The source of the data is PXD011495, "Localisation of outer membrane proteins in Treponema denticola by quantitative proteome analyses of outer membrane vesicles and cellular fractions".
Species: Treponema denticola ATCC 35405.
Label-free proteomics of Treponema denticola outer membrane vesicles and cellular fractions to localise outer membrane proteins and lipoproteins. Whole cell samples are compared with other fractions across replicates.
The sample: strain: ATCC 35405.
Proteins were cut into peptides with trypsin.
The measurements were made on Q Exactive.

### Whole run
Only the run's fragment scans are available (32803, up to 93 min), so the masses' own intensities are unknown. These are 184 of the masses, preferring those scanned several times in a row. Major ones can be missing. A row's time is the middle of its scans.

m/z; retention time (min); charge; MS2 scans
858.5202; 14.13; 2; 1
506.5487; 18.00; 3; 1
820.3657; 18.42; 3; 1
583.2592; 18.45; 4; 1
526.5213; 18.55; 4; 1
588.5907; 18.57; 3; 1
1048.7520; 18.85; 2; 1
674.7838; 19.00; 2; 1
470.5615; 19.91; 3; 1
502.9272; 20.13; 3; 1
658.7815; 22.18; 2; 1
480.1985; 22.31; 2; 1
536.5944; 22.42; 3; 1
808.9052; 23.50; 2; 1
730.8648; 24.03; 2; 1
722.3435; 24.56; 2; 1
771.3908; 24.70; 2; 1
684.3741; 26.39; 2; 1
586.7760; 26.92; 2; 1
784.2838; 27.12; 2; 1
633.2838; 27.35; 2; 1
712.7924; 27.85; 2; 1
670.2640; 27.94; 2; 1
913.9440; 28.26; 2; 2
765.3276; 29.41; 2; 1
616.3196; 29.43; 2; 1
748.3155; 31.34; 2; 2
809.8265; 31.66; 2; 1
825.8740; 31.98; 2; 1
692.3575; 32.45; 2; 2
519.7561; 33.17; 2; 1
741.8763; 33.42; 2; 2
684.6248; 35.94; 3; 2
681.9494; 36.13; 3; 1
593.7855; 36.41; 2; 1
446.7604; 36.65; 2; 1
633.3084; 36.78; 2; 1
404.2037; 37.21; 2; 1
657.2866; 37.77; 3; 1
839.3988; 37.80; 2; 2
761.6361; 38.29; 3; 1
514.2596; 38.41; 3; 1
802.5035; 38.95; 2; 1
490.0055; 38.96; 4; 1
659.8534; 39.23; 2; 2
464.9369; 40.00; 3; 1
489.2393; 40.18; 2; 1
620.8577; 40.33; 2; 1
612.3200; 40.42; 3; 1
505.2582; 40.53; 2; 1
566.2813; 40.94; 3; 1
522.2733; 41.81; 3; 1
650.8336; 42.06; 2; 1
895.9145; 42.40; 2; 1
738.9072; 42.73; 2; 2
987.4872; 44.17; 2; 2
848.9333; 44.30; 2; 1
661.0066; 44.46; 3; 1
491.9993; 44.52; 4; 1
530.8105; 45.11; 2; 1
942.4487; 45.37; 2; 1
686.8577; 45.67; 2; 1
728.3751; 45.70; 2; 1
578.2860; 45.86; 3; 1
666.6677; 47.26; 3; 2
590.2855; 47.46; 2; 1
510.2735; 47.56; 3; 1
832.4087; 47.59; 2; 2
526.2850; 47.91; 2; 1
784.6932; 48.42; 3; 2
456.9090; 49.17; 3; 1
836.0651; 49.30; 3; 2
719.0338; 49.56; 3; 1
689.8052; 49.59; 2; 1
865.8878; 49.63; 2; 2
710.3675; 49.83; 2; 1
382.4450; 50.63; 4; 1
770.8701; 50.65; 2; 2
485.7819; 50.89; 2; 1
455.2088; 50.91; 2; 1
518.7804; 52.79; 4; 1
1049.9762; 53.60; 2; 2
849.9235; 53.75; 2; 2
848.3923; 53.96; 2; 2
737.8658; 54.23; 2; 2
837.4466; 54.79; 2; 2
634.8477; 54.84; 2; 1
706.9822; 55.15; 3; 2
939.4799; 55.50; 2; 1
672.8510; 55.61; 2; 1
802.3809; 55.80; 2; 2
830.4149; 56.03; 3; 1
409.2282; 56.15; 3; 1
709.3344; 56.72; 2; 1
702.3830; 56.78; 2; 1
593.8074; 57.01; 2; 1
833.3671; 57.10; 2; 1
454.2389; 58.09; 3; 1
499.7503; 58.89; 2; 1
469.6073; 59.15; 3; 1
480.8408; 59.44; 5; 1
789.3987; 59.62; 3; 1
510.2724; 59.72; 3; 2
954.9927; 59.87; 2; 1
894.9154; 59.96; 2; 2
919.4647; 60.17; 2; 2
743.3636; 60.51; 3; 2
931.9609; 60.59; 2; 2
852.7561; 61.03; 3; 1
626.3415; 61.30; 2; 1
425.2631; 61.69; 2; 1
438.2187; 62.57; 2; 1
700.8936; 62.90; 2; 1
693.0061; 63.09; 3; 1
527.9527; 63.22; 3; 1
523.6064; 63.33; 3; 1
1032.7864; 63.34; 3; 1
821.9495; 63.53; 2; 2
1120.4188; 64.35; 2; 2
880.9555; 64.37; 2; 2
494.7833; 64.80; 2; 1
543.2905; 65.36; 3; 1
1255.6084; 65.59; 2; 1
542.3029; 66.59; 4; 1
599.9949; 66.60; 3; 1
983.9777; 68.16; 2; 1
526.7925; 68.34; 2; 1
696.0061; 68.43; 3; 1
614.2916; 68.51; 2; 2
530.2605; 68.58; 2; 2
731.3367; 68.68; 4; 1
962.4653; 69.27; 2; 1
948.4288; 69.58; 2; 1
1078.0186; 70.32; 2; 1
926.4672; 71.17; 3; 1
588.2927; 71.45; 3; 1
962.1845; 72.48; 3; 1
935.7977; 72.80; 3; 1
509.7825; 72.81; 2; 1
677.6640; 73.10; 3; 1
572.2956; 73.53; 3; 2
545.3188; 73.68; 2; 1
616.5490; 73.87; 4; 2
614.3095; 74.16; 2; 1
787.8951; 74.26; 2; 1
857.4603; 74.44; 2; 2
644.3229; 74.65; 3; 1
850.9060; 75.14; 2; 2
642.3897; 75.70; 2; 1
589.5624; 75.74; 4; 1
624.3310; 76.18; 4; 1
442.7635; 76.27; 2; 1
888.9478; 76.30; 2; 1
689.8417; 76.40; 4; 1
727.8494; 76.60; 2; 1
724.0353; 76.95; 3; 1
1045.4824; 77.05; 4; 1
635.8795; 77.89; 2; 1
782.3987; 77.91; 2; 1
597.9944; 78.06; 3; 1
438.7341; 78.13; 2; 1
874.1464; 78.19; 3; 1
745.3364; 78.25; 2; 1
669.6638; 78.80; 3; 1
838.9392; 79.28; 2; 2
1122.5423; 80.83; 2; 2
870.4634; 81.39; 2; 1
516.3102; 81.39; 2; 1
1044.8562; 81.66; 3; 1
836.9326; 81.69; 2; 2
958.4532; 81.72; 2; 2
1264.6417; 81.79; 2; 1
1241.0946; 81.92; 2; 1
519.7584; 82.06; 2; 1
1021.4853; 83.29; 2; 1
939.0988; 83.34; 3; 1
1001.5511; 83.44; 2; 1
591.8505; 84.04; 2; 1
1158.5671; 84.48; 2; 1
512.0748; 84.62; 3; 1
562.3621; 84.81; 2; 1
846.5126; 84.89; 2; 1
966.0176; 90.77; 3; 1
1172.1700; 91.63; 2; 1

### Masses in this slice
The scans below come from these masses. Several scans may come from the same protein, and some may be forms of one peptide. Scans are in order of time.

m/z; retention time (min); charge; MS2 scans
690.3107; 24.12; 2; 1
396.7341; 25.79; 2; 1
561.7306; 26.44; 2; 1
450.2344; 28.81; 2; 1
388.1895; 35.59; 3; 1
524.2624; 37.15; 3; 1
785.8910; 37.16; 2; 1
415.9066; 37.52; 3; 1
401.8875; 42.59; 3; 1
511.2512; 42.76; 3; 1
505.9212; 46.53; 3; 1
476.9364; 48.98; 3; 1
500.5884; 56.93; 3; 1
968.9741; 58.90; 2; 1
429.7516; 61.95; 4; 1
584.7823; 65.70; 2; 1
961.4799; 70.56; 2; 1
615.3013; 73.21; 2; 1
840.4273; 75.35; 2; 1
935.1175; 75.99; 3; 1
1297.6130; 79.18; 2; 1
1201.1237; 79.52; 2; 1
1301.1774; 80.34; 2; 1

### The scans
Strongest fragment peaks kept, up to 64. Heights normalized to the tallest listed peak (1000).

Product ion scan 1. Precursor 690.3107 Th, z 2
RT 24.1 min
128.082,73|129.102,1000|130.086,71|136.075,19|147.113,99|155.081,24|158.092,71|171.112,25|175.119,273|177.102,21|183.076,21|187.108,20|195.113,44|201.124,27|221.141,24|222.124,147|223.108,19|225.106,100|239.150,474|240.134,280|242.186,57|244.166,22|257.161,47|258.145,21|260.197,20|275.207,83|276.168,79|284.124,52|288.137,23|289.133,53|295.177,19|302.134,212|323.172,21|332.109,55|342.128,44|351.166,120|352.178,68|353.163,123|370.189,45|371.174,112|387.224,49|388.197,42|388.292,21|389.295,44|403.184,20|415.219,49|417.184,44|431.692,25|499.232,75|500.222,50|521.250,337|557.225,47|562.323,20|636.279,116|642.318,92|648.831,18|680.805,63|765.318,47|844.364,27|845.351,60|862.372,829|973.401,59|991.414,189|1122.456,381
Sequences that fit:
1. QKMEPEDSQMR as its M+1 isotope (confidence 0.99)
Source protein: PpiC domain-containing protein (TDE_2526, Q73JW1)
Peak identities: 862.372 [y7]; 239.150 [b2-H2O]; 1122.456 [y9]; 521.250 [y4]; 240.134 [b2-NH3]; 175.119 [y1]; 991.414 [y8]; 636.279 [y5]; 371.174 [b3-NH3]; 499.232 [b4-H2O]; 158.092 [y1-NH3]; 680.805 [p-H2O++]; 845.351 [y7-NH3]; 973.401 [y8-H2O]; 332.109 [internal-EDS]; 289.133 [y2-NH3]; 500.222 [b4-NH3]; 765.318 [y6]; 257.161 [b2]; 370.189 [b3-H2O]; 342.128 [internal-PED]; 844.364 [y7-H2O]; 431.692 [y7++]

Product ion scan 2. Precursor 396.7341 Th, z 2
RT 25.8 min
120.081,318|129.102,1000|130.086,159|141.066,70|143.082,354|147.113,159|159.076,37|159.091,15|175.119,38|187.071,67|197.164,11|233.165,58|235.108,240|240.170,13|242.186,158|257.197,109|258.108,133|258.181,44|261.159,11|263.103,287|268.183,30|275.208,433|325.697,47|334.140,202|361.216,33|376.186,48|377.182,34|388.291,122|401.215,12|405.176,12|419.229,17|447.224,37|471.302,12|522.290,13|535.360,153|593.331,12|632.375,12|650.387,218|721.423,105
Sequences that fit:
1. AADFIKK (confidence 0.99)
Source protein: Membrane protein, putative (TDE_0177, Q73RB4)
Peak identities: 129.102 [y1-H2O]; 275.208 [y2]; 143.082 [b2]; 120.081 [imm. F]; 263.103 [internal-DF]; 235.108 [internal-DF-CO]; 650.387 [y5]; 334.140 [internal-ADF]; 147.113 [y1]; 130.086 [y1-NH3]; 242.186 [internal-IK]; 535.360 [y4]; 258.108 [b3]; 388.291 [y3]; 257.197 [y2-H2O]; 721.423 [y6]; 187.071 [internal-AD]; 233.165 [internal-FI-CO]; 376.186 [internal-DFI]; 325.697 [y5++]; 258.181 [y2-NH3]; 447.224 [internal-ADFI]; 159.076 [internal-AD-CO]; 377.182 [a4]; 361.216 [y6++]; 268.183 [y4++]; 632.375 [y5-H2O]; 405.176 [b4]; 261.159 [internal-FI]

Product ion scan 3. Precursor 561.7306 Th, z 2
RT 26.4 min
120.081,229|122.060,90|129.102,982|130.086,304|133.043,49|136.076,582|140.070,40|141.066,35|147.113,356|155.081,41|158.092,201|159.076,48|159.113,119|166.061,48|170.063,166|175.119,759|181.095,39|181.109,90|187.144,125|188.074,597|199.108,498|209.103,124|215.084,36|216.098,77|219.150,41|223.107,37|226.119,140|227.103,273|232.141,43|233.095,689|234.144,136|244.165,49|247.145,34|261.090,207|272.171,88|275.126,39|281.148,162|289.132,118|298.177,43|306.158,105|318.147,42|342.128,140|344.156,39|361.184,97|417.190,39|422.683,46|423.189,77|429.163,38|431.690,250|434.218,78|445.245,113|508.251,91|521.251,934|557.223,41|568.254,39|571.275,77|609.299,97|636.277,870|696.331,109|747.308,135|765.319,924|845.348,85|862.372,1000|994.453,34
Sequences that fit:
1. MEPEDSQMR (confidence 0.99)
Source protein: PpiC domain-containing protein (TDE_2526, Q73JW1)
Peak identities: 862.372 [y7]; 521.251 [y4]; 765.319 [y6]; 636.277 [y5]; 175.119 [y1]; 233.095 [a2]; 199.108 [internal-EP-CO]; 227.103 [internal-EP]; 431.690 [y7++]; 261.090 [b2]; 158.092 [y1-NH3]; 342.128 [internal-PED]; 747.308 [y6-H2O]; 289.132 [y2-NH3]; 306.158 [y2]; 845.348 [y7-NH3]; 434.218 [y3]; 216.098 [internal-SQ]; 422.683 [y7-H2O++]; 557.223 [internal-PEDSQ]; 417.190 [y3-NH3]; 429.163 [internal-PEDS]

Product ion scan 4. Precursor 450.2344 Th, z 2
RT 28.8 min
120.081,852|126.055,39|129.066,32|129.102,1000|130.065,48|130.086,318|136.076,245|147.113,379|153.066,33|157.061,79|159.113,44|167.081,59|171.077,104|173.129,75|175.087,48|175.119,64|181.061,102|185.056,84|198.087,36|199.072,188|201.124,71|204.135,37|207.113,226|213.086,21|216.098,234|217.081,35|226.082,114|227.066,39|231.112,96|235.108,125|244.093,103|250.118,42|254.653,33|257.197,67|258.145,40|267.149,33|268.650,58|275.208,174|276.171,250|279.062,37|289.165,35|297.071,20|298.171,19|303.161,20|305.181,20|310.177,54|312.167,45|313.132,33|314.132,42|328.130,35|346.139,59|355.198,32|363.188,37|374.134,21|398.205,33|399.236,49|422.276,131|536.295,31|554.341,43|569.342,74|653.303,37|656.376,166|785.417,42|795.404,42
Sequences that fit:
1. NESFFKK (confidence 0.99)
Source protein: PpiC domain-containing protein (TDE_2526, Q73JW1)
Peak identities: 129.102 [y1-H2O]; 120.081 [imm. F]; 147.113 [y1]; 130.086 [y1-NH3]; 216.098 [a2]; 275.208 [y2]; 656.376 [y5]; 422.276 [y3]; 226.082 [b2-H2O]; 244.093 [b2]; 569.342 [y4]; 257.197 [y2-H2O]; 785.417 [y6]; 227.066 [b2-NH3]

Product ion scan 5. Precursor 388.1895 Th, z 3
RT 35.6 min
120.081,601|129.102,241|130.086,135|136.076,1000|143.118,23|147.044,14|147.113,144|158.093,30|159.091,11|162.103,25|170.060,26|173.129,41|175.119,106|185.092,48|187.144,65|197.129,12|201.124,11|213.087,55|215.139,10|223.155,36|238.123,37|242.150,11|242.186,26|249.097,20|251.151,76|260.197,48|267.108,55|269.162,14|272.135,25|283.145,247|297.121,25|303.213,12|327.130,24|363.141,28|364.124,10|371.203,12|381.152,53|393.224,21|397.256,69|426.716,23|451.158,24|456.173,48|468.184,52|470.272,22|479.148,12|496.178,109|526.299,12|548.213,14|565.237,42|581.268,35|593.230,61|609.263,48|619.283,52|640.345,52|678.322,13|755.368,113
Sequences that fit:
1. YFPDNEHLK (confidence 0.99)
Source protein: PpiC domain-containing protein (TDE_2526, Q73JW1)
Peak identities: 136.076 [imm. Y]; 120.081 [imm. F]; 283.145 [a2]; 129.102 [y1-H2O]; 147.113 [y1]; 130.086 [y1-NH3]; 755.368 [y6]; 496.178 [internal-DNEH]; 251.151 [internal-HL]; 397.256 [y3]; 593.230 [internal-PDNEH]; 267.108 [internal-EH]; 213.087 [internal-PD]; 381.152 [internal-NEH]; 640.345 [y5]; 185.092 [internal-PD-CO]; 260.197 [y2]; 456.173 [internal-PDNE]; 223.155 [internal-HL-CO]; 363.141 [internal-NEH-H2O]; 242.186 [y2-H2O]; 327.130 [internal-PDN]; 426.716 [y7++]; 249.097 [internal-EH-H2O]; 526.299 [y4]

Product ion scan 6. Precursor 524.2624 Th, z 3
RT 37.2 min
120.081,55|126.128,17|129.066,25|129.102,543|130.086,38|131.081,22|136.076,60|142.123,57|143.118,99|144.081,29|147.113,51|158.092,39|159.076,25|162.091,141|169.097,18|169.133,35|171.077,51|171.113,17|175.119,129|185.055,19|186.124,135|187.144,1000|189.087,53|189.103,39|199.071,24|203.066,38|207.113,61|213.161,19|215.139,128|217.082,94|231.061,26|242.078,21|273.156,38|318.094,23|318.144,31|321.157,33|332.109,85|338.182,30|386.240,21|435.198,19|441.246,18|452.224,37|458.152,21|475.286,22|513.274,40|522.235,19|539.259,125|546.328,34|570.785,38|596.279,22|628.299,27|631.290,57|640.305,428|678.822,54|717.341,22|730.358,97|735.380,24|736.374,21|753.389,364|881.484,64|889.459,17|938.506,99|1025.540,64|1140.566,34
Sequences that fit:
1. TLTDDSGKITSNYR (confidence 0.99)
Source protein: PpiC domain-containing protein (TDE_2526, Q73JW1)
Peak identities: 187.144 [a2]; 640.305 [y5]; 753.389 [y6]; 186.124 [internal-GK]; 175.119 [y1]; 215.139 [b2]; 539.259 [y4]; 938.506 [y8]; 217.082 [internal-TD]; 332.109 [internal-TDD]; 881.484 [y7]; 1025.540 [y9]; 136.076 [imm. Y]; 678.822 [y12++]; 189.087 [internal-TS]; 171.077 [internal-TS-H2O]; 513.274 [y9++]; 158.092 [y1-NH3]; 273.156 [internal-SGK]; 570.785 [y10++]; 203.066 [internal-DS]; 452.224 [y3]; 1140.566 [y10]; 321.157 [y2-NH3]; 338.182 [y2]; 628.299 [y11++]; 231.061 [internal-DD]; 199.071 [internal-TD-H2O]; 735.380 [y6-H2O]; 318.094 [internal-DDS]; 386.240 [internal-SGKI]; 435.198 [y3-NH3]; 522.235 [y4-NH3]; 185.055 [internal-DS-H2O]; 441.246 [y7++]

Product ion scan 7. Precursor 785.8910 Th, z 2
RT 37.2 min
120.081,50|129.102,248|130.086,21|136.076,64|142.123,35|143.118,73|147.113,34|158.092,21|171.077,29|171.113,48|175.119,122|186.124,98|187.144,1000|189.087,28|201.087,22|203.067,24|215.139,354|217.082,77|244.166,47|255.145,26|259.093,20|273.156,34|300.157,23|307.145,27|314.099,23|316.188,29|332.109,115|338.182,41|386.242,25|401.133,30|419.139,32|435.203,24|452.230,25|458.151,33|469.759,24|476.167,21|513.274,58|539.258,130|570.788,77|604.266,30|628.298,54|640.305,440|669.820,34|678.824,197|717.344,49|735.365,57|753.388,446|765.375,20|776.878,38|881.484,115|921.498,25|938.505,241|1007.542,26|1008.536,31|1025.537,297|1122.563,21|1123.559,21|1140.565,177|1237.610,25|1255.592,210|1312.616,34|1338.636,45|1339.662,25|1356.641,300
The same neutral mass as scan 6, in a different charge state and at about the same time. The peaks in common include scan 6's y7, y8, y9, y9++, y10, y10++, y11++ and y12++.
Sequences that fit:
1. TLTDDSGKITSNYR (confidence 0.99)
Source protein: PpiC domain-containing protein (TDE_2526, Q73JW1)
Peak identities: 187.144 [a2]; 753.388 [y6]; 640.305 [y5]; 215.139 [b2]; 1356.641 [y12]; 1025.537 [y9]; 938.505 [y8]; 1255.592 [y11]; 678.824 [y12++]; 1140.565 [y10]; 539.258 [y4]; 175.119 [y1]; 332.109 [internal-TDD]; 881.484 [y7]; 186.124 [internal-GK]; 570.788 [y10++]; 217.082 [internal-TD]; 136.076 [imm. Y]; 513.274 [y9++]; 735.365 [y13++]; 628.298 [y11++]; 1338.636 [y12-H2O]; 338.182 [y2]; 776.878 [p-H2O++]; 273.156 [internal-SGK]; 669.820 [y12-H2O++]; 419.139 [internal-TDDS]; 171.077 [internal-TS-H2O]; 316.188 [b3]; 189.087 [internal-TS]; 255.145 [internal-SGK-H2O]; 452.230 [y3]; 386.242 [internal-SGKI]; 203.067 [internal-DS]; 469.759 [y8++]; 435.203 [y3-NH3]; 314.099 [internal-TDD-H2O]; 1123.559 [y10-H2O iso1]; 1122.563 [y10-H2O]; 158.092 [y1-NH3]

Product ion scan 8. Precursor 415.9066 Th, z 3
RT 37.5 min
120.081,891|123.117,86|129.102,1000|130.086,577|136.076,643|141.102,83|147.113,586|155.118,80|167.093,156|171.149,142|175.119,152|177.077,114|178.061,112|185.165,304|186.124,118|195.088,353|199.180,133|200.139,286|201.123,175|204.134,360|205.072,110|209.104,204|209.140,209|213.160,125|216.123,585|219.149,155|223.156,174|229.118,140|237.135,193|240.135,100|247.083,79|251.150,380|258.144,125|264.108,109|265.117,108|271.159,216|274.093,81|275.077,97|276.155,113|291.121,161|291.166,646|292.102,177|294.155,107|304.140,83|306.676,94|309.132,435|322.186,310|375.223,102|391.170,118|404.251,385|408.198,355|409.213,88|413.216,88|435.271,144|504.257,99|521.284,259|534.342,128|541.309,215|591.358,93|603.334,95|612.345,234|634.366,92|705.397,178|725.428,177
Sequences that fit:
1. NGHVILAHLSGK (confidence 0.99)
Source protein: Translation initiation factor IF-1 (infA, P61696)
Peak identities: 129.102 [y1-H2O]; 291.166 [y3]; 147.113 [y1]; 130.086 [y1-NH3]; 309.132 [b3]; 404.251 [y4]; 204.134 [y2]; 408.198 [b4]; 322.186 [internal-LAH]; 521.284 [b5]; 612.345 [y6]; 271.159 [y5++]; 541.309 [y5]; 705.397 [b7]; 292.102 [b3-NH3]; 725.428 [y7]; 291.121 [b3-H2O]; 435.271 [internal-ILAH]; 258.144 [internal-LSG]; 186.124 [y2-H2O]; 391.170 [b4-NH3]; 294.155 [internal-GHV]; 240.135 [internal-LSG-H2O]; 504.257 [b5-NH3]; 306.676 [y6++]; 634.366 [b6]

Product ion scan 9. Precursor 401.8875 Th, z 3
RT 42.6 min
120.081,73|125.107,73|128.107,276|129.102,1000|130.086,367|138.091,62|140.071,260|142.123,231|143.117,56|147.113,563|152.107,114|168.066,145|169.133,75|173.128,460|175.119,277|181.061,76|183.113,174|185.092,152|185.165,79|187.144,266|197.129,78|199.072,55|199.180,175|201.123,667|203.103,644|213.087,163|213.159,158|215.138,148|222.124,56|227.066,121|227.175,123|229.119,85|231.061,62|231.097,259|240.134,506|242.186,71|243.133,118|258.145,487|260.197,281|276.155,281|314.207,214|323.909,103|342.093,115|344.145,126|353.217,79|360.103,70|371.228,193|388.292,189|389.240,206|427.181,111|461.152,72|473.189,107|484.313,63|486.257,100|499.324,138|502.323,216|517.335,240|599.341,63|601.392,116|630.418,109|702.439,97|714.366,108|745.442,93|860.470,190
Sequences that fit:
1. LTEDDIEKIK (confidence 0.99)
Source protein: Membrane protein, putative (TDE_0177, Q73RB4)
Peak identities: 129.102 [y1-H2O]; 147.113 [y1]; 130.086 [y1-NH3]; 260.197 [y2]; 187.144 [a2]; 517.335 [y4]; 371.228 [internal-IEK]; 860.470 [y7]; 388.292 [y3]; 215.138 [b2]; 499.324 [y4-H2O]; 344.145 [internal-DDI]; 342.093 [internal-EDD-H2O]; 630.418 [y5]; 473.189 [internal-EDDI]; 486.257 [y8-H2O++]; 745.442 [y6]; 353.217 [internal-IEK-H2O]; 197.129 [b2-H2O]; 461.152 [internal-TEDD]; 242.186 [y2-H2O]; 360.103 [internal-EDD]; 484.313 [internal-IEKI]

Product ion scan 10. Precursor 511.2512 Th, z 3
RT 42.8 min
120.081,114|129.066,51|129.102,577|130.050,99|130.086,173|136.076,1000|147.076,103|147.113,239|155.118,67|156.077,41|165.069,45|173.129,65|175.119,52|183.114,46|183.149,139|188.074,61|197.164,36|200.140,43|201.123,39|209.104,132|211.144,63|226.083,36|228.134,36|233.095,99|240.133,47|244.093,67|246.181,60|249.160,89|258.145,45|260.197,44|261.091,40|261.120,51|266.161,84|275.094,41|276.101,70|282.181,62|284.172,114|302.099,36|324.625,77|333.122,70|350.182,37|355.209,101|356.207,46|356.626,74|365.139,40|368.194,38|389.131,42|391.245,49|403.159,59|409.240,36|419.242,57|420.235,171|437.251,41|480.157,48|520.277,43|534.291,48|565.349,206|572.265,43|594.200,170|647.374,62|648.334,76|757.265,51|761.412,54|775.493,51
Sequences that fit:
1. M(+15.99)QGM(+15.99)NYPLPIAHK (confidence 0.99)
Source protein: PpiC domain-containing protein (TDE_2526, Q73JW1)
Peak identities: 136.076 [imm. Y]; 129.102 [y1-H2O]; 147.113 [y1]; 565.349 [y5]; 130.086 [y1-NH3]; 594.200 [b5]; 284.172 [y2]; 355.209 [y3]; 266.161 [y2-H2O]; 333.122 [b3]; 276.101 [b2]; 282.181 [internal-PIA]; 419.242 [internal-PIAH]; 757.265 [b6]; 480.157 [b4]

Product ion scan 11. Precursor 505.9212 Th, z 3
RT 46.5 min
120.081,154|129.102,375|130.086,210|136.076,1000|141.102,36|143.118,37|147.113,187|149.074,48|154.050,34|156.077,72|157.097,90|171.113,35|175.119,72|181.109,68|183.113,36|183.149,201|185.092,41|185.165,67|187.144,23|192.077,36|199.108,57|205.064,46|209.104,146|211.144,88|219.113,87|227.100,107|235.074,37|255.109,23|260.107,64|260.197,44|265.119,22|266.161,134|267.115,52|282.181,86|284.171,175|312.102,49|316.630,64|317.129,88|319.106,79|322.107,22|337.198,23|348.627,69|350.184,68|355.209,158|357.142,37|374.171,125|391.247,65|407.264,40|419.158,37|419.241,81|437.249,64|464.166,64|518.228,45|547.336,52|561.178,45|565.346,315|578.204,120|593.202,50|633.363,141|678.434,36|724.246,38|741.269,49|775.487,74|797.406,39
Compared with scan 10, the neutral mass is about 15.99 Da lighter. Recurring here: that scan's y1, y2, y3 and y5. Moved by the same mass: scan 10's b2 to 260.107, b3 to 317.129, b4 to 464.166, b5 to 578.204, b6 to 741.269.
Sequences that fit:
1. MQGM(+15.99)NYPLPIAHK (confidence 0.98)
Source protein: PpiC domain-containing protein (TDE_2526, Q73JW1)
Peak identities: 136.076 [imm. Y]; 129.102 [y1-H2O]; 565.346 [y5]; 130.086 [y1-NH3]; 183.149 [internal-PL-CO]; 147.113 [y1]; 284.171 [y2]; 355.209 [y3]; 209.104 [internal-AH]; 266.161 [y2-H2O]; 578.204 [b5]; 317.129 [b3]; 211.144 [internal-PL]; 282.181 [internal-PIA]; 419.241 [internal-PIAH]; 319.106 [internal-GM(+15.99)N]; 775.487 [y7]; 181.109 [internal-AH-CO]; 464.166 [b4]; 260.107 [b2]; 741.269 [b6]; 205.064 [internal-GM(+15.99)]; 561.178 [b5-NH3]; 724.246 [b6-NH3]; 678.434 [y6]; 337.198 [y3-H2O]

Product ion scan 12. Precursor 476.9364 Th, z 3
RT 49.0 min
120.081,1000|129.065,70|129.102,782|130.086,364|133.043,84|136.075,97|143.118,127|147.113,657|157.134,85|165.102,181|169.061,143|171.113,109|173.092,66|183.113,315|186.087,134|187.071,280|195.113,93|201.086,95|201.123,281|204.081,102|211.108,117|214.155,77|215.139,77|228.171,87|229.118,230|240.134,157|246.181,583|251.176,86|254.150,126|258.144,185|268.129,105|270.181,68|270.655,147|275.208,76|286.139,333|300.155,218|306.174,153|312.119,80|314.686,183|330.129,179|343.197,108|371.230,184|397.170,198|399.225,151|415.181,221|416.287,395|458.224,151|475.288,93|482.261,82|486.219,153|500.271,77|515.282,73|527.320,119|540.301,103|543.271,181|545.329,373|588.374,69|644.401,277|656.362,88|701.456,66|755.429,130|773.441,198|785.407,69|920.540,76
Sequences that fit:
1. AKE(+14.02)EAIEVEGIVK (confidence 0.75)
2. AKEE(+14.02)AIEVEGIVK (confidence 0.05)
3. AK(+14.02)EEAIEVEGIVK (confidence 0.05)
The fragments leave the site open.
Source protein: Translation initiation factor IF-1 (infA, P61696)
Peak identities for the first candidate: 129.102 [y1-H2O]; 147.113 [y1]; 246.181 [y2]; 416.287 [y4]; 545.329 [y5]; 130.086 [y1-NH3]; 286.139 [internal-VEG]; 183.113 [b2-NH3]; 644.401 [y6]; 415.181 [internal-EVEG]; 300.155 [internal-EGI]; 773.441 [y7]; 399.225 [internal-VEGI]; 755.429 [y7-H2O]; 527.320 [y5-H2O]; 343.197 [b3]; 268.129 [internal-VEG-H2O]; 656.362 [b6]; 228.171 [y2-H2O]; 785.407 [b7]; 270.181 [internal-GIV]

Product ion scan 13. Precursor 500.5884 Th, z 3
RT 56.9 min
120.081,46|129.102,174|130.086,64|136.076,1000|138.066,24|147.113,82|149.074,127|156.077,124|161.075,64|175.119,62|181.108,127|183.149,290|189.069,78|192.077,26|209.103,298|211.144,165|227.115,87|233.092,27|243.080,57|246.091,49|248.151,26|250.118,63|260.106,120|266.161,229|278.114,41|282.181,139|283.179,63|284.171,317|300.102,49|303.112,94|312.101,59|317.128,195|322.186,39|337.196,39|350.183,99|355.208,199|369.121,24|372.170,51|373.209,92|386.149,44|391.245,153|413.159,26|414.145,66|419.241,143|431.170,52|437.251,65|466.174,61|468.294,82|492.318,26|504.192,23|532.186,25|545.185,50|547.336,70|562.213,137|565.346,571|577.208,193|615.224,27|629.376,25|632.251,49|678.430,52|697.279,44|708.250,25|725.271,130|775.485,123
Relative to scan 11, this peptide measures about 16.00 Da lighter. Recurring here: that scan's b2, b3, y1, y2, y3, y5, y6 and y7. Shifted by that mass: that scan's b5 to 562.213, b6 to 725.271.
Sequences that fit:
1. MQGMNYPLPIAHK (confidence 0.99)
Source protein: PpiC domain-containing protein (TDE_2526, Q73JW1)
Peak identities: 136.076 [imm. Y]; 565.346 [y5]; 284.171 [y2]; 209.103 [internal-AH]; 183.149 [internal-PL-CO]; 266.161 [y2-H2O]; 355.208 [y3]; 317.128 [b3]; 129.102 [y1-H2O]; 211.144 [internal-PL]; 419.241 [internal-PIAH]; 282.181 [internal-PIA]; 562.213 [b5]; 725.271 [b6]; 181.108 [internal-AH-CO]; 775.485 [y7]; 260.106 [b2]; 303.112 [internal-GMN]; 468.294 [y4]; 147.113 [y1]; 189.069 [internal-GM]; 130.086 [y1-NH3]; 161.075 [internal-GM-CO]; 250.118 [internal-NY-CO]; 283.179 [y5++]; 466.174 [internal-GMNY]; 243.080 [b2-NH3]; 678.430 [y6]; 431.170 [internal-QGMN]; 545.185 [b5-NH3]; 300.102 [b3-NH3]; 246.091 [internal-MN]; 697.279 [a6]; 278.114 [internal-NY]; 322.186 [internal-IAH]; 337.196 [y3-H2O]; 492.318 [internal-PLPIA]; 629.376 [internal-PLPIAH]; 708.250 [b6-NH3]

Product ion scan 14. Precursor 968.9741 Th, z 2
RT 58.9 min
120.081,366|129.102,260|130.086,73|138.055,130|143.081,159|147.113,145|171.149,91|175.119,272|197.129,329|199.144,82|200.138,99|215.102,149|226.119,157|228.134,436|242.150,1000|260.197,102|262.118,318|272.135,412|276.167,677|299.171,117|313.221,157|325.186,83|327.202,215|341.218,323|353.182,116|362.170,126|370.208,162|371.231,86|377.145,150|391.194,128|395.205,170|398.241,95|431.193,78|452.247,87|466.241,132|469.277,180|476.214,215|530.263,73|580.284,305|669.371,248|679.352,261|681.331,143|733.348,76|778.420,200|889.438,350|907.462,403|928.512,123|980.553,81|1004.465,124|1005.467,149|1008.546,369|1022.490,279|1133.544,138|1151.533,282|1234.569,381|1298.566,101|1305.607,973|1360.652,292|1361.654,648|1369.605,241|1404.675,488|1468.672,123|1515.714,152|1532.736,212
Sequences that fit:
1. AAVVQVAM(+15.99)EDEVVNAGYR (confidence 0.99)
Source protein: PpiC domain-containing protein (TDE_2526, Q73JW1)
Peak identities: 242.150 [b3]; 1305.607 [y12-CH4SO]; 1404.675 [y13-CH4SO]; 907.462 [y8]; 1234.569 [y11-CH4SO]; 341.218 [b4]; 580.284 [y5]; 1151.533 [y10]; 1022.490 [y9]; 175.119 [y1]; 679.352 [y6]; 1369.605 [y12]; 327.202 [internal-VVQ]; 1532.736 [y14-CH4SO]; 778.420 [y7]; 469.277 [b5]; 395.205 [y3]; 143.081 [b2]; 313.221 [a4]; 1005.467 [y9-NH3]; 466.241 [y4]; 1468.672 [y13]; 299.171 [internal-QVA]; 1298.566 [y11]; 398.241 [internal-AVVQ]; 452.247 [b5-NH3]

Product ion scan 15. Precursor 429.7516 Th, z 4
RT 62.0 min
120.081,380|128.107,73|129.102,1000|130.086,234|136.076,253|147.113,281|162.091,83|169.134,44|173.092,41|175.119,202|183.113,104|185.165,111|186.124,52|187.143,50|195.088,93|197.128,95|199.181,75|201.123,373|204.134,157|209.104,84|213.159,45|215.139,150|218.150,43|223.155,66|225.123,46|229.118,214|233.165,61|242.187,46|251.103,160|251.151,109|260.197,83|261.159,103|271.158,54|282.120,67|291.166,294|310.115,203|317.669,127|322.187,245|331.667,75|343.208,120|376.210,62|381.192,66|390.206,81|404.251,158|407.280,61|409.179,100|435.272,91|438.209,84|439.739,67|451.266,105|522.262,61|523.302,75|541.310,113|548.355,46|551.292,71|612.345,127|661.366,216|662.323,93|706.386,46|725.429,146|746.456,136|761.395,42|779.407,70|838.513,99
Relative to scan 8, this peptide measures about 470.28 Da heavier. Shared peaks include scan 8's y1, y2, y3, y4, y5, y5++, y6 and y7. Shifted by that mass: scan 8's b3 to 779.407 (b7 here).
Sequences that fit:
1. VELKN(+0.98)GHVILAHLSGK (confidence 0.95)
Source protein: Translation initiation factor IF-1 (infA, P61696)
Peak identities: 129.102 [y1-H2O]; 201.123 [a2]; 291.166 [y3]; 147.113 [y1]; 322.187 [internal-LAH]; 130.086 [y1-NH3]; 229.118 [b2]; 310.115 [internal-N(+0.98)GH]; 404.251 [y4]; 204.134 [y2]; 725.429 [y7]; 612.345 [y6]; 541.310 [y5]; 838.513 [y8]; 435.272 [internal-ILAH]; 438.209 [internal-KN(+0.98)GH]; 390.206 [b7++]; 523.302 [y5-H2O]; 779.407 [b7]; 439.739 [b8++]; 271.158 [y5++]; 186.124 [y2-H2O]; 761.395 [b7-H2O]

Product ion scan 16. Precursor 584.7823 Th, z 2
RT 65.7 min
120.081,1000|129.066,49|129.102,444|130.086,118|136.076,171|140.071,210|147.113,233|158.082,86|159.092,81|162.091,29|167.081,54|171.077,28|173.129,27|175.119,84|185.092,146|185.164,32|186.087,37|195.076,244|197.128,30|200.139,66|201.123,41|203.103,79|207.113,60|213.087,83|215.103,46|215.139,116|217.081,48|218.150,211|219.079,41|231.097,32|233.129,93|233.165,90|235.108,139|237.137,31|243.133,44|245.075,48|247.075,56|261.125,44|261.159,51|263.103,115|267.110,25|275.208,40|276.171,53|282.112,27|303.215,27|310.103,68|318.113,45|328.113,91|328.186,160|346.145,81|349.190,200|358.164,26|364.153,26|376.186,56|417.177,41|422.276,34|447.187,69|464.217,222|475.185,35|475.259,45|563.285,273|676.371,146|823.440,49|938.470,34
Sequences that fit:
1. ETDFIVDMAK (confidence 0.99)
Source protein: PpiC domain-containing protein (TDE_2526, Q73JW1)
Peak identities: 120.081 [imm. F]; 129.102 [y1-H2O]; 563.285 [y5]; 147.113 [y1]; 464.217 [y4]; 218.150 [y2]; 349.190 [y3]; 328.186 [internal-IVD]; 676.371 [y6]; 235.108 [internal-DF-CO]; 130.086 [y1-NH3]; 263.103 [internal-DF]; 328.113 [b3-H2O]; 233.165 [internal-FI-CO]; 213.087 [b2-H2O]; 346.145 [internal-VDM]; 203.103 [a2]; 447.187 [y4-NH3]; 200.139 [y2-H2O]; 376.186 [internal-DFI]; 247.075 [internal-DM]; 261.159 [internal-FI]; 823.440 [y7]; 217.081 [internal-TD]; 215.103 [internal-VD]; 475.259 [internal-DFIV]; 318.113 [internal-DMA]; 417.177 [internal-VDMA]; 219.079 [internal-DM-CO]; 201.123 [y2-NH3]; 475.185 [b4-H2O]; 938.470 [y8]; 231.097 [b2]; 364.153 [internal-TDF]

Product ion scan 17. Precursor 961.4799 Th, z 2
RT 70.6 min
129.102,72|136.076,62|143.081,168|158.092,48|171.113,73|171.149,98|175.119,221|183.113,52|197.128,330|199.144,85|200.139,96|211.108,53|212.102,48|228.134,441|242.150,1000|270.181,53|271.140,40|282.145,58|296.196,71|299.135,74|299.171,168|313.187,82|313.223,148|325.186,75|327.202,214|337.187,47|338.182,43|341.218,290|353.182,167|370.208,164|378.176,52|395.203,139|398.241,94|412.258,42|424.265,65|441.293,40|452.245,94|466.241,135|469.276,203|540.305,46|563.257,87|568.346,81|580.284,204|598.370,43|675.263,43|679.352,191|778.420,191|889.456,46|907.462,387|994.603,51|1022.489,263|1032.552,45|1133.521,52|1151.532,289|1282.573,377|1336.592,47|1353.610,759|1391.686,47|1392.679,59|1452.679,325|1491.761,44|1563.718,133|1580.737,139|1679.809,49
Sequences that fit:
1. AAVVQVAMEDEVVNAGYR as its M+1 isotope (confidence 0.99)
Source protein: PpiC domain-containing protein (TDE_2526, Q73JW1)
Peak identities: 242.150 [b3]; 1353.610 [y12]; 228.134 [internal-VQ]; 907.462 [y8]; 1282.573 [y11]; 1452.679 [y13]; 341.218 [b4]; 1151.532 [y10]; 1022.489 [y9]; 175.119 [y1]; 327.202 [internal-VVQ]; 580.284 [y5]; 469.276 [b5]; 679.352 [y6]; 778.420 [y7]; 143.081 [b2]; 299.171 [internal-QVA]; 313.223 [a4]; 1580.737 [y14]; 395.203 [y3]; 466.241 [y4]; 1563.718 [y14-NH3]; 171.149 [internal-VV-CO]; 200.139 [internal-VQ-CO]; 398.241 [internal-AVVQ]; 452.245 [b5-NH3]; 563.257 [y5-NH3]; 199.144 [internal-VV]; 313.187 [internal-VVN]; 568.346 [b6]; 171.113 [internal-AV]; 136.076 [imm. Y]; 270.181 [internal-AVV]; 378.176 [y3-NH3]; 1133.521 [y10-H2O]; 1679.809 [y15]; 158.092 [y1-NH3]; 1336.592 [y12-NH3]; 889.456 [y8-H2O]; 338.182 [y2]

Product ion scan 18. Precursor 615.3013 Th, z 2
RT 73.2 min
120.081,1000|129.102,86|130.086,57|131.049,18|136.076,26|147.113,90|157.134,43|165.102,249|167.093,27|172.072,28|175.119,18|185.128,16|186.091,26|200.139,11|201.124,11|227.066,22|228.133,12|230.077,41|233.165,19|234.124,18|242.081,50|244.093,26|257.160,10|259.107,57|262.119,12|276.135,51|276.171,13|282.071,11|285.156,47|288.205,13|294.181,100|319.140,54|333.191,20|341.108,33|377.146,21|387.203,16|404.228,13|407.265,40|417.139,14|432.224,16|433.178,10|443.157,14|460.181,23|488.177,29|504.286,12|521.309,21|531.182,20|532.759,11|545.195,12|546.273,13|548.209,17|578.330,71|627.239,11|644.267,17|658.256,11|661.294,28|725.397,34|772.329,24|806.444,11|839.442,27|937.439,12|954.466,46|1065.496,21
Sequences that fit:
1. FQDNFGNLFK (confidence 0.99)
Source protein: PpiC domain-containing protein (TDE_2526, Q73JW1)
Peak identities: 120.081 [imm. F]; 294.181 [y2]; 147.113 [y1]; 129.102 [y1-H2O]; 578.330 [y5]; 259.107 [b2-NH3]; 130.086 [y1-NH3]; 319.140 [internal-NFG]; 276.135 [b2]; 285.156 [internal-GNL]; 954.466 [y8]; 230.077 [internal-DN]; 407.265 [y3]; 725.397 [y6]; 488.177 [b4-NH3]; 172.072 [internal-GN]; 839.442 [y7]; 244.093 [internal-QD]; 377.146 [internal-DNF]; 521.309 [y4]; 234.124 [internal-NF-CO]; 432.224 [internal-FGNL]; 276.171 [y2-H2O]; 504.286 [y4-NH3]; 228.133 [internal-NL]; 262.119 [internal-NF]; 937.439 [y8-NH3]; 200.139 [internal-NL-CO]; 532.759 [y9-H2O++]

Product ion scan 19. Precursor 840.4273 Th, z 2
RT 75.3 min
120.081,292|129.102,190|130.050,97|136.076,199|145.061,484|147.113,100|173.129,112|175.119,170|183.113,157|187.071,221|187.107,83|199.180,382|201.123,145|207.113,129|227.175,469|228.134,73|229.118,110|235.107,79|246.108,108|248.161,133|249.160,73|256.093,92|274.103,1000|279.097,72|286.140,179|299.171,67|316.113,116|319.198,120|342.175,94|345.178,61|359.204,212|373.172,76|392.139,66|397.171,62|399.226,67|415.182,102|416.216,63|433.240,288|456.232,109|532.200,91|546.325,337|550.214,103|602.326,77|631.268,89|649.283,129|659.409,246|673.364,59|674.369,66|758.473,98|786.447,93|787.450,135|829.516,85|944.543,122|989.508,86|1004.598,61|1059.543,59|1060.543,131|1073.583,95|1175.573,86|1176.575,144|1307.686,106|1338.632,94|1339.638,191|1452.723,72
Sequences that fit:
1. SGEVSFEDAVILNATK (confidence 0.99)
Source protein: PpiC domain-containing protein (TDE_2526, Q73JW1)
Peak identities: 274.103 [b3]; 145.061 [b2]; 227.175 [internal-IL]; 199.180 [internal-IL-CO]; 546.325 [y5]; 120.081 [imm. F]; 433.240 [y4]; 659.409 [y6]; 187.071 [internal-GE]; 129.102 [y1-H2O]; 286.140 [internal-GEV]; 201.123 [internal-EV-CO]; 248.161 [y2]; 207.113 [internal-SF-CO]; 944.543 [y9]; 319.198 [y3]; 316.113 [internal-EDA]; 229.118 [internal-EV]; 246.108 [a3]; 1307.686 [y12]; 415.182 [internal-EDAV]; 147.113 [y1]; 758.473 [y7]; 1073.583 [y10]; 256.093 [b3-H2O]; 829.516 [y8]; 187.107 [internal-VS]; 235.107 [internal-SF]; 373.172 [b4]; 228.134 [internal-LN]; 299.171 [internal-LNA]; 399.226 [internal-DAVI]; 416.216 [y4-NH3]; 345.178 [a4]

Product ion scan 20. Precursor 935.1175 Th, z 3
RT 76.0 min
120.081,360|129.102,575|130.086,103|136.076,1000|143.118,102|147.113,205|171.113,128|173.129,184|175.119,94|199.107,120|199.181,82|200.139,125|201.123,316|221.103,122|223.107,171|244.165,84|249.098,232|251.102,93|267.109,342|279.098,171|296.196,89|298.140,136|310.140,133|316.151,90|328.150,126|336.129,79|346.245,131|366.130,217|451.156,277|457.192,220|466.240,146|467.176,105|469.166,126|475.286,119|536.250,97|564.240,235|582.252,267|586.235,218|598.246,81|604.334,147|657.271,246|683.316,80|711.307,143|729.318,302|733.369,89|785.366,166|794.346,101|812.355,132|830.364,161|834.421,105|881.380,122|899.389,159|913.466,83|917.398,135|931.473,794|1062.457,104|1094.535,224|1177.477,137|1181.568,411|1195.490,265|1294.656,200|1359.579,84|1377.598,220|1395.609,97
Sequences that fit:
1. EHSDLFTSYDLSLLSYPTEEEAKK as its M+1 isotope (confidence 0.99)
Source protein: PpiC domain-containing protein (TDE_2526, Q73JW1)
Peak identities: 136.076 [imm. Y]; 931.473 [y8]; 129.102 [y1-H2O]; 1181.568 [y10]; 120.081 [imm. F]; 267.109 [b2]; 201.123 [internal-LS]; 729.318 [b6]; 451.156 [b4-H2O]; 582.252 [b5]; 1195.490 [b10]; 657.271 [internal-PTEEEA]; 564.240 [b5-H2O]; 249.098 [b2-H2O]; 1094.535 [y9]; 457.192 [internal-PTEE]; 1377.598 [b12-H2O]; 586.235 [internal-PTEEE]; 366.130 [internal-SYD]; 147.113 [y1]; 1294.656 [y11]; 173.129 [internal-LS-CO]; 279.098 [internal-YD]; 223.107 [internal-SY-CO]; 830.364 [b7]; 899.389 [b8-H2O]; 604.334 [y5]; 466.240 [y8++]; 711.307 [b6-H2O]; 1177.477 [b10-H2O]; 298.140 [internal-SDL-H2O]; 917.398 [b8]; 310.140 [internal-PTE-H2O]; 812.355 [b7-H2O]; 346.245 [y3]; 171.113 [internal-PT-CO]; 469.166 [b4]; 328.150 [internal-PTE]; 200.139 [internal-AK]; 199.107 [internal-PT]; 475.286 [y4]; 834.421 [y7]; 467.176 [internal-TSYD]; 1062.457 [b9-H2O]; 130.086 [y1-NH3]; 1395.609 [b12]; 251.102 [internal-SY]; 316.151 [internal-SDL]; 733.369 [y6]; 913.466 [y8-H2O]; 598.246 [b10++]; 336.129 [b3-H2O]

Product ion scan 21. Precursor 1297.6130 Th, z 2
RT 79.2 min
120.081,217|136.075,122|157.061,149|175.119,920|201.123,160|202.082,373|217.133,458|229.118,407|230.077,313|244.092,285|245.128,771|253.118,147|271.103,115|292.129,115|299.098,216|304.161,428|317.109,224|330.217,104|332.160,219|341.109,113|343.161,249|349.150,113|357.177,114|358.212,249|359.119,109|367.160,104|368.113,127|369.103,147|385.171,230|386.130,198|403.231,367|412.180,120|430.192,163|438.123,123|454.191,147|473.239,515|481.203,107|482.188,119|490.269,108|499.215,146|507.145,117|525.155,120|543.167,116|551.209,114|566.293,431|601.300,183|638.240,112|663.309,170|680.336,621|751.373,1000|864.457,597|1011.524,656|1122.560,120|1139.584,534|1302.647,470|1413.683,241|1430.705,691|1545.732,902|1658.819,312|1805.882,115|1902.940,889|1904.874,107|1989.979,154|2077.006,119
Sequences that fit:
1. IDNSSSSPFIDQYQFLANYVER as its M+1 isotope (confidence 0.99)
Source protein: PpiC domain-containing protein (TDE_2526, Q73JW1)
Peak identities: 751.373 [y6]; 175.119 [y1]; 1545.732 [y12]; 1902.940 [y15]; 245.128 [internal-PF]; 1430.705 [y11]; 1011.524 [y8]; 680.336 [y5]; 864.457 [y7]; 1139.584 [y9]; 473.239 [internal-PFID]; 1302.647 [y10]; 217.133 [internal-PF-CO]; 566.293 [y4]; 304.161 [y2]; 229.118 [b2]; 202.082 [internal-NS]; 403.231 [y3]; 230.077 [internal-DN]; 1658.819 [y13]; 244.092 [internal-DQ]; 343.161 [b3]; 358.212 [internal-PFI]; 1413.683 [y11-NH3]; 317.109 [internal-DNS]; 332.160 [internal-SPF]; 120.081 [imm. F]; 299.098 [internal-DNS-H2O]; 601.300 [internal-PFIDQ]; 663.309 [y5-NH3]; 430.192 [b4]; 201.123 [a2]; 1989.979 [y16]; 499.215 [b5-H2O]; 136.075 [imm. Y]; 412.180 [b4-H2O]; 1122.560 [y9-NH3]; 2077.006 [y17]; 292.129 [internal-QY]; 1805.882 [y14]; 357.177 [internal-IDQ]; 349.150 [internal-ANY]

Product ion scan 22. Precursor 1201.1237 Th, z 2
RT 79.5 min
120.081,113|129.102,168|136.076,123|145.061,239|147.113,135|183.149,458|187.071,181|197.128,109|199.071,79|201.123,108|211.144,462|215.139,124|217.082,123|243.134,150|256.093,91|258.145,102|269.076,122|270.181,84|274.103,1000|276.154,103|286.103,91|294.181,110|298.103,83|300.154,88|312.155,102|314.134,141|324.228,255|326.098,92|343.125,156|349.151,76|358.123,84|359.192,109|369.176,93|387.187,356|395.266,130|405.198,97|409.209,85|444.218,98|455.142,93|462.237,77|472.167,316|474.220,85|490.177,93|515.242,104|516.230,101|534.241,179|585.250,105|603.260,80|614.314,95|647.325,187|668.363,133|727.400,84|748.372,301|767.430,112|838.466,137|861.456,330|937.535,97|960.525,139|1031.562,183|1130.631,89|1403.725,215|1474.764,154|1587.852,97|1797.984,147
Sequences that fit:
1. SGEISEPILAGSEVAVLTLEEEK as its M+1 isotope (confidence 0.99)
Source protein: PpiC domain-containing protein (TDE_2526, Q73JW1)
Peak identities: 274.103 [b3]; 211.144 [internal-PI]; 183.149 [internal-PI-CO]; 387.187 [b4]; 861.456 [y7]; 748.372 [y6]; 324.228 [internal-PIL]; 145.061 [b2]; 1403.725 [y13]; 647.325 [y5]; 1031.562 [y9]; 187.071 [internal-GE]; 534.241 [y4]; 129.102 [y1-H2O]; 1474.764 [y14]; 243.134 [internal-EI]; 1797.984 [y17]; 314.134 [internal-SEP]; 960.525 [y8]; 147.113 [y1]; 395.266 [internal-PILA]; 215.139 [internal-LT]; 217.082 [internal-SE]; 359.192 [a4]; 197.128 [internal-LT-H2O]; 201.123 [internal-IS]; 585.250 [b6-H2O]; 276.154 [y2]; 258.145 [y2-H2O]; 516.230 [y4-H2O]; 405.198 [y3]; 1587.852 [y15]; 369.176 [b4-H2O]; 256.093 [b3-H2O]; 1130.631 [y10]; 300.154 [internal-GEI]; 474.220 [b5]; 270.181 [internal-VAV]; 603.260 [b6]; 199.071 [internal-SE-H2O]

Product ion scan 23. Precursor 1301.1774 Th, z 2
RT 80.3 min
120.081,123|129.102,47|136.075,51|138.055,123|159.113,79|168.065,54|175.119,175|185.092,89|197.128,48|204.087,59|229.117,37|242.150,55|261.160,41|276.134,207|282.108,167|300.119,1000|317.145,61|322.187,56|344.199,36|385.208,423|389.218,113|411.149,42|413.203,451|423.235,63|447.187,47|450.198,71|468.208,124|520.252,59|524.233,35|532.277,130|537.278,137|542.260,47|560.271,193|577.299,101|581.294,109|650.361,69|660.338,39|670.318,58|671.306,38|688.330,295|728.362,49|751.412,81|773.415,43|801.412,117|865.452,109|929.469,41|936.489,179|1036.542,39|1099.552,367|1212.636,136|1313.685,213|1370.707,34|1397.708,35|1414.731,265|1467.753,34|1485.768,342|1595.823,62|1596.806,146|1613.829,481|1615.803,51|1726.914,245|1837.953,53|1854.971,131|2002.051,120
Sequences that fit: unassigned

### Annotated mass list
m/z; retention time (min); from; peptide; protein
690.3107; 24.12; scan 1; QKMEPEDSQMR as its M+1 isotope; PpiC domain-containing protein (Q73JW1)
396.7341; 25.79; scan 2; AADFIKK; Membrane protein, putative (Q73RB4)
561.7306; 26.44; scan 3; MEPEDSQMR; PpiC domain-containing protein (Q73JW1)
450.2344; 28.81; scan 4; NESFFKK; PpiC domain-containing protein (Q73JW1)
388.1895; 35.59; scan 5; YFPDNEHLK; PpiC domain-containing protein (Q73JW1)
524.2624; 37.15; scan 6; TLTDDSGKITSNYR; PpiC domain-containing protein (Q73JW1)
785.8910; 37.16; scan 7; TLTDDSGKITSNYR; PpiC domain-containing protein (Q73JW1)
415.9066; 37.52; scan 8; NGHVILAHLSGK; infA
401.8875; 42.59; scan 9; LTEDDIEKIK; Membrane protein, putative (Q73RB4)
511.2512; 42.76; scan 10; M(+15.99)QGM(+15.99)NYPLPIAHK; PpiC domain-containing protein (Q73JW1)
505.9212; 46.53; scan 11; MQGM(+15.99)NYPLPIAHK; PpiC domain-containing protein (Q73JW1)
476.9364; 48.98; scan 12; AKE(+14.02)EAIEVEGIVK (site uncertain); infA
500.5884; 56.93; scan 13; MQGMNYPLPIAHK; PpiC domain-containing protein (Q73JW1)
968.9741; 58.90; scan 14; AAVVQVAM(+15.99)EDEVVNAGYR; PpiC domain-containing protein (Q73JW1)
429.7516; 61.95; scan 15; VELKN(+0.98)GHVILAHLSGK; infA
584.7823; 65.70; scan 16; ETDFIVDMAK; PpiC domain-containing protein (Q73JW1)
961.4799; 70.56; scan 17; AAVVQVAMEDEVVNAGYR as its M+1 isotope; PpiC domain-containing protein (Q73JW1)
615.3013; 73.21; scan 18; FQDNFGNLFK; PpiC domain-containing protein (Q73JW1)
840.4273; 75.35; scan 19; SGEVSFEDAVILNATK; PpiC domain-containing protein (Q73JW1)
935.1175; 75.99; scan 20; EHSDLFTSYDLSLLSYPTEEEAKK as its M+1 isotope; PpiC domain-containing protein (Q73JW1)
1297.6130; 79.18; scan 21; IDNSSSSPFIDQYQFLANYVER as its M+1 isotope; PpiC domain-containing protein (Q73JW1)
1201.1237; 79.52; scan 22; SGEISEPILAGSEVAVLTLEEEK as its M+1 isotope; PpiC domain-containing protein (Q73JW1)
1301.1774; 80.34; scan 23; unlabelled; -

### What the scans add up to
- Scans 1, 3, 4, 5, 6, 7, 10, 11, 13, 14, 16, 17, 18, 19, 20, 21 and 22: 13 peptides of PpiC domain-containing protein (TDE_2526, Q73JW1). These scans cover residues 21-53, 67-84, 153-162, 188-211, 218-247, 253-261, 382-388, 394-416, 449-461 and 473-482 of its 482 residues.
- Scans 2 and 9: 2 peptides of Membrane protein, putative (TDE_0177, Q73RB4). These scans cover residues 80-86 and 138-147 of its 224 residues.
- Scans 8, 12 and 15: 3 peptides of Translation initiation factor IF-1 (infA, P61696). These scans cover residues 2-14 and 24-39 of its 72 residues.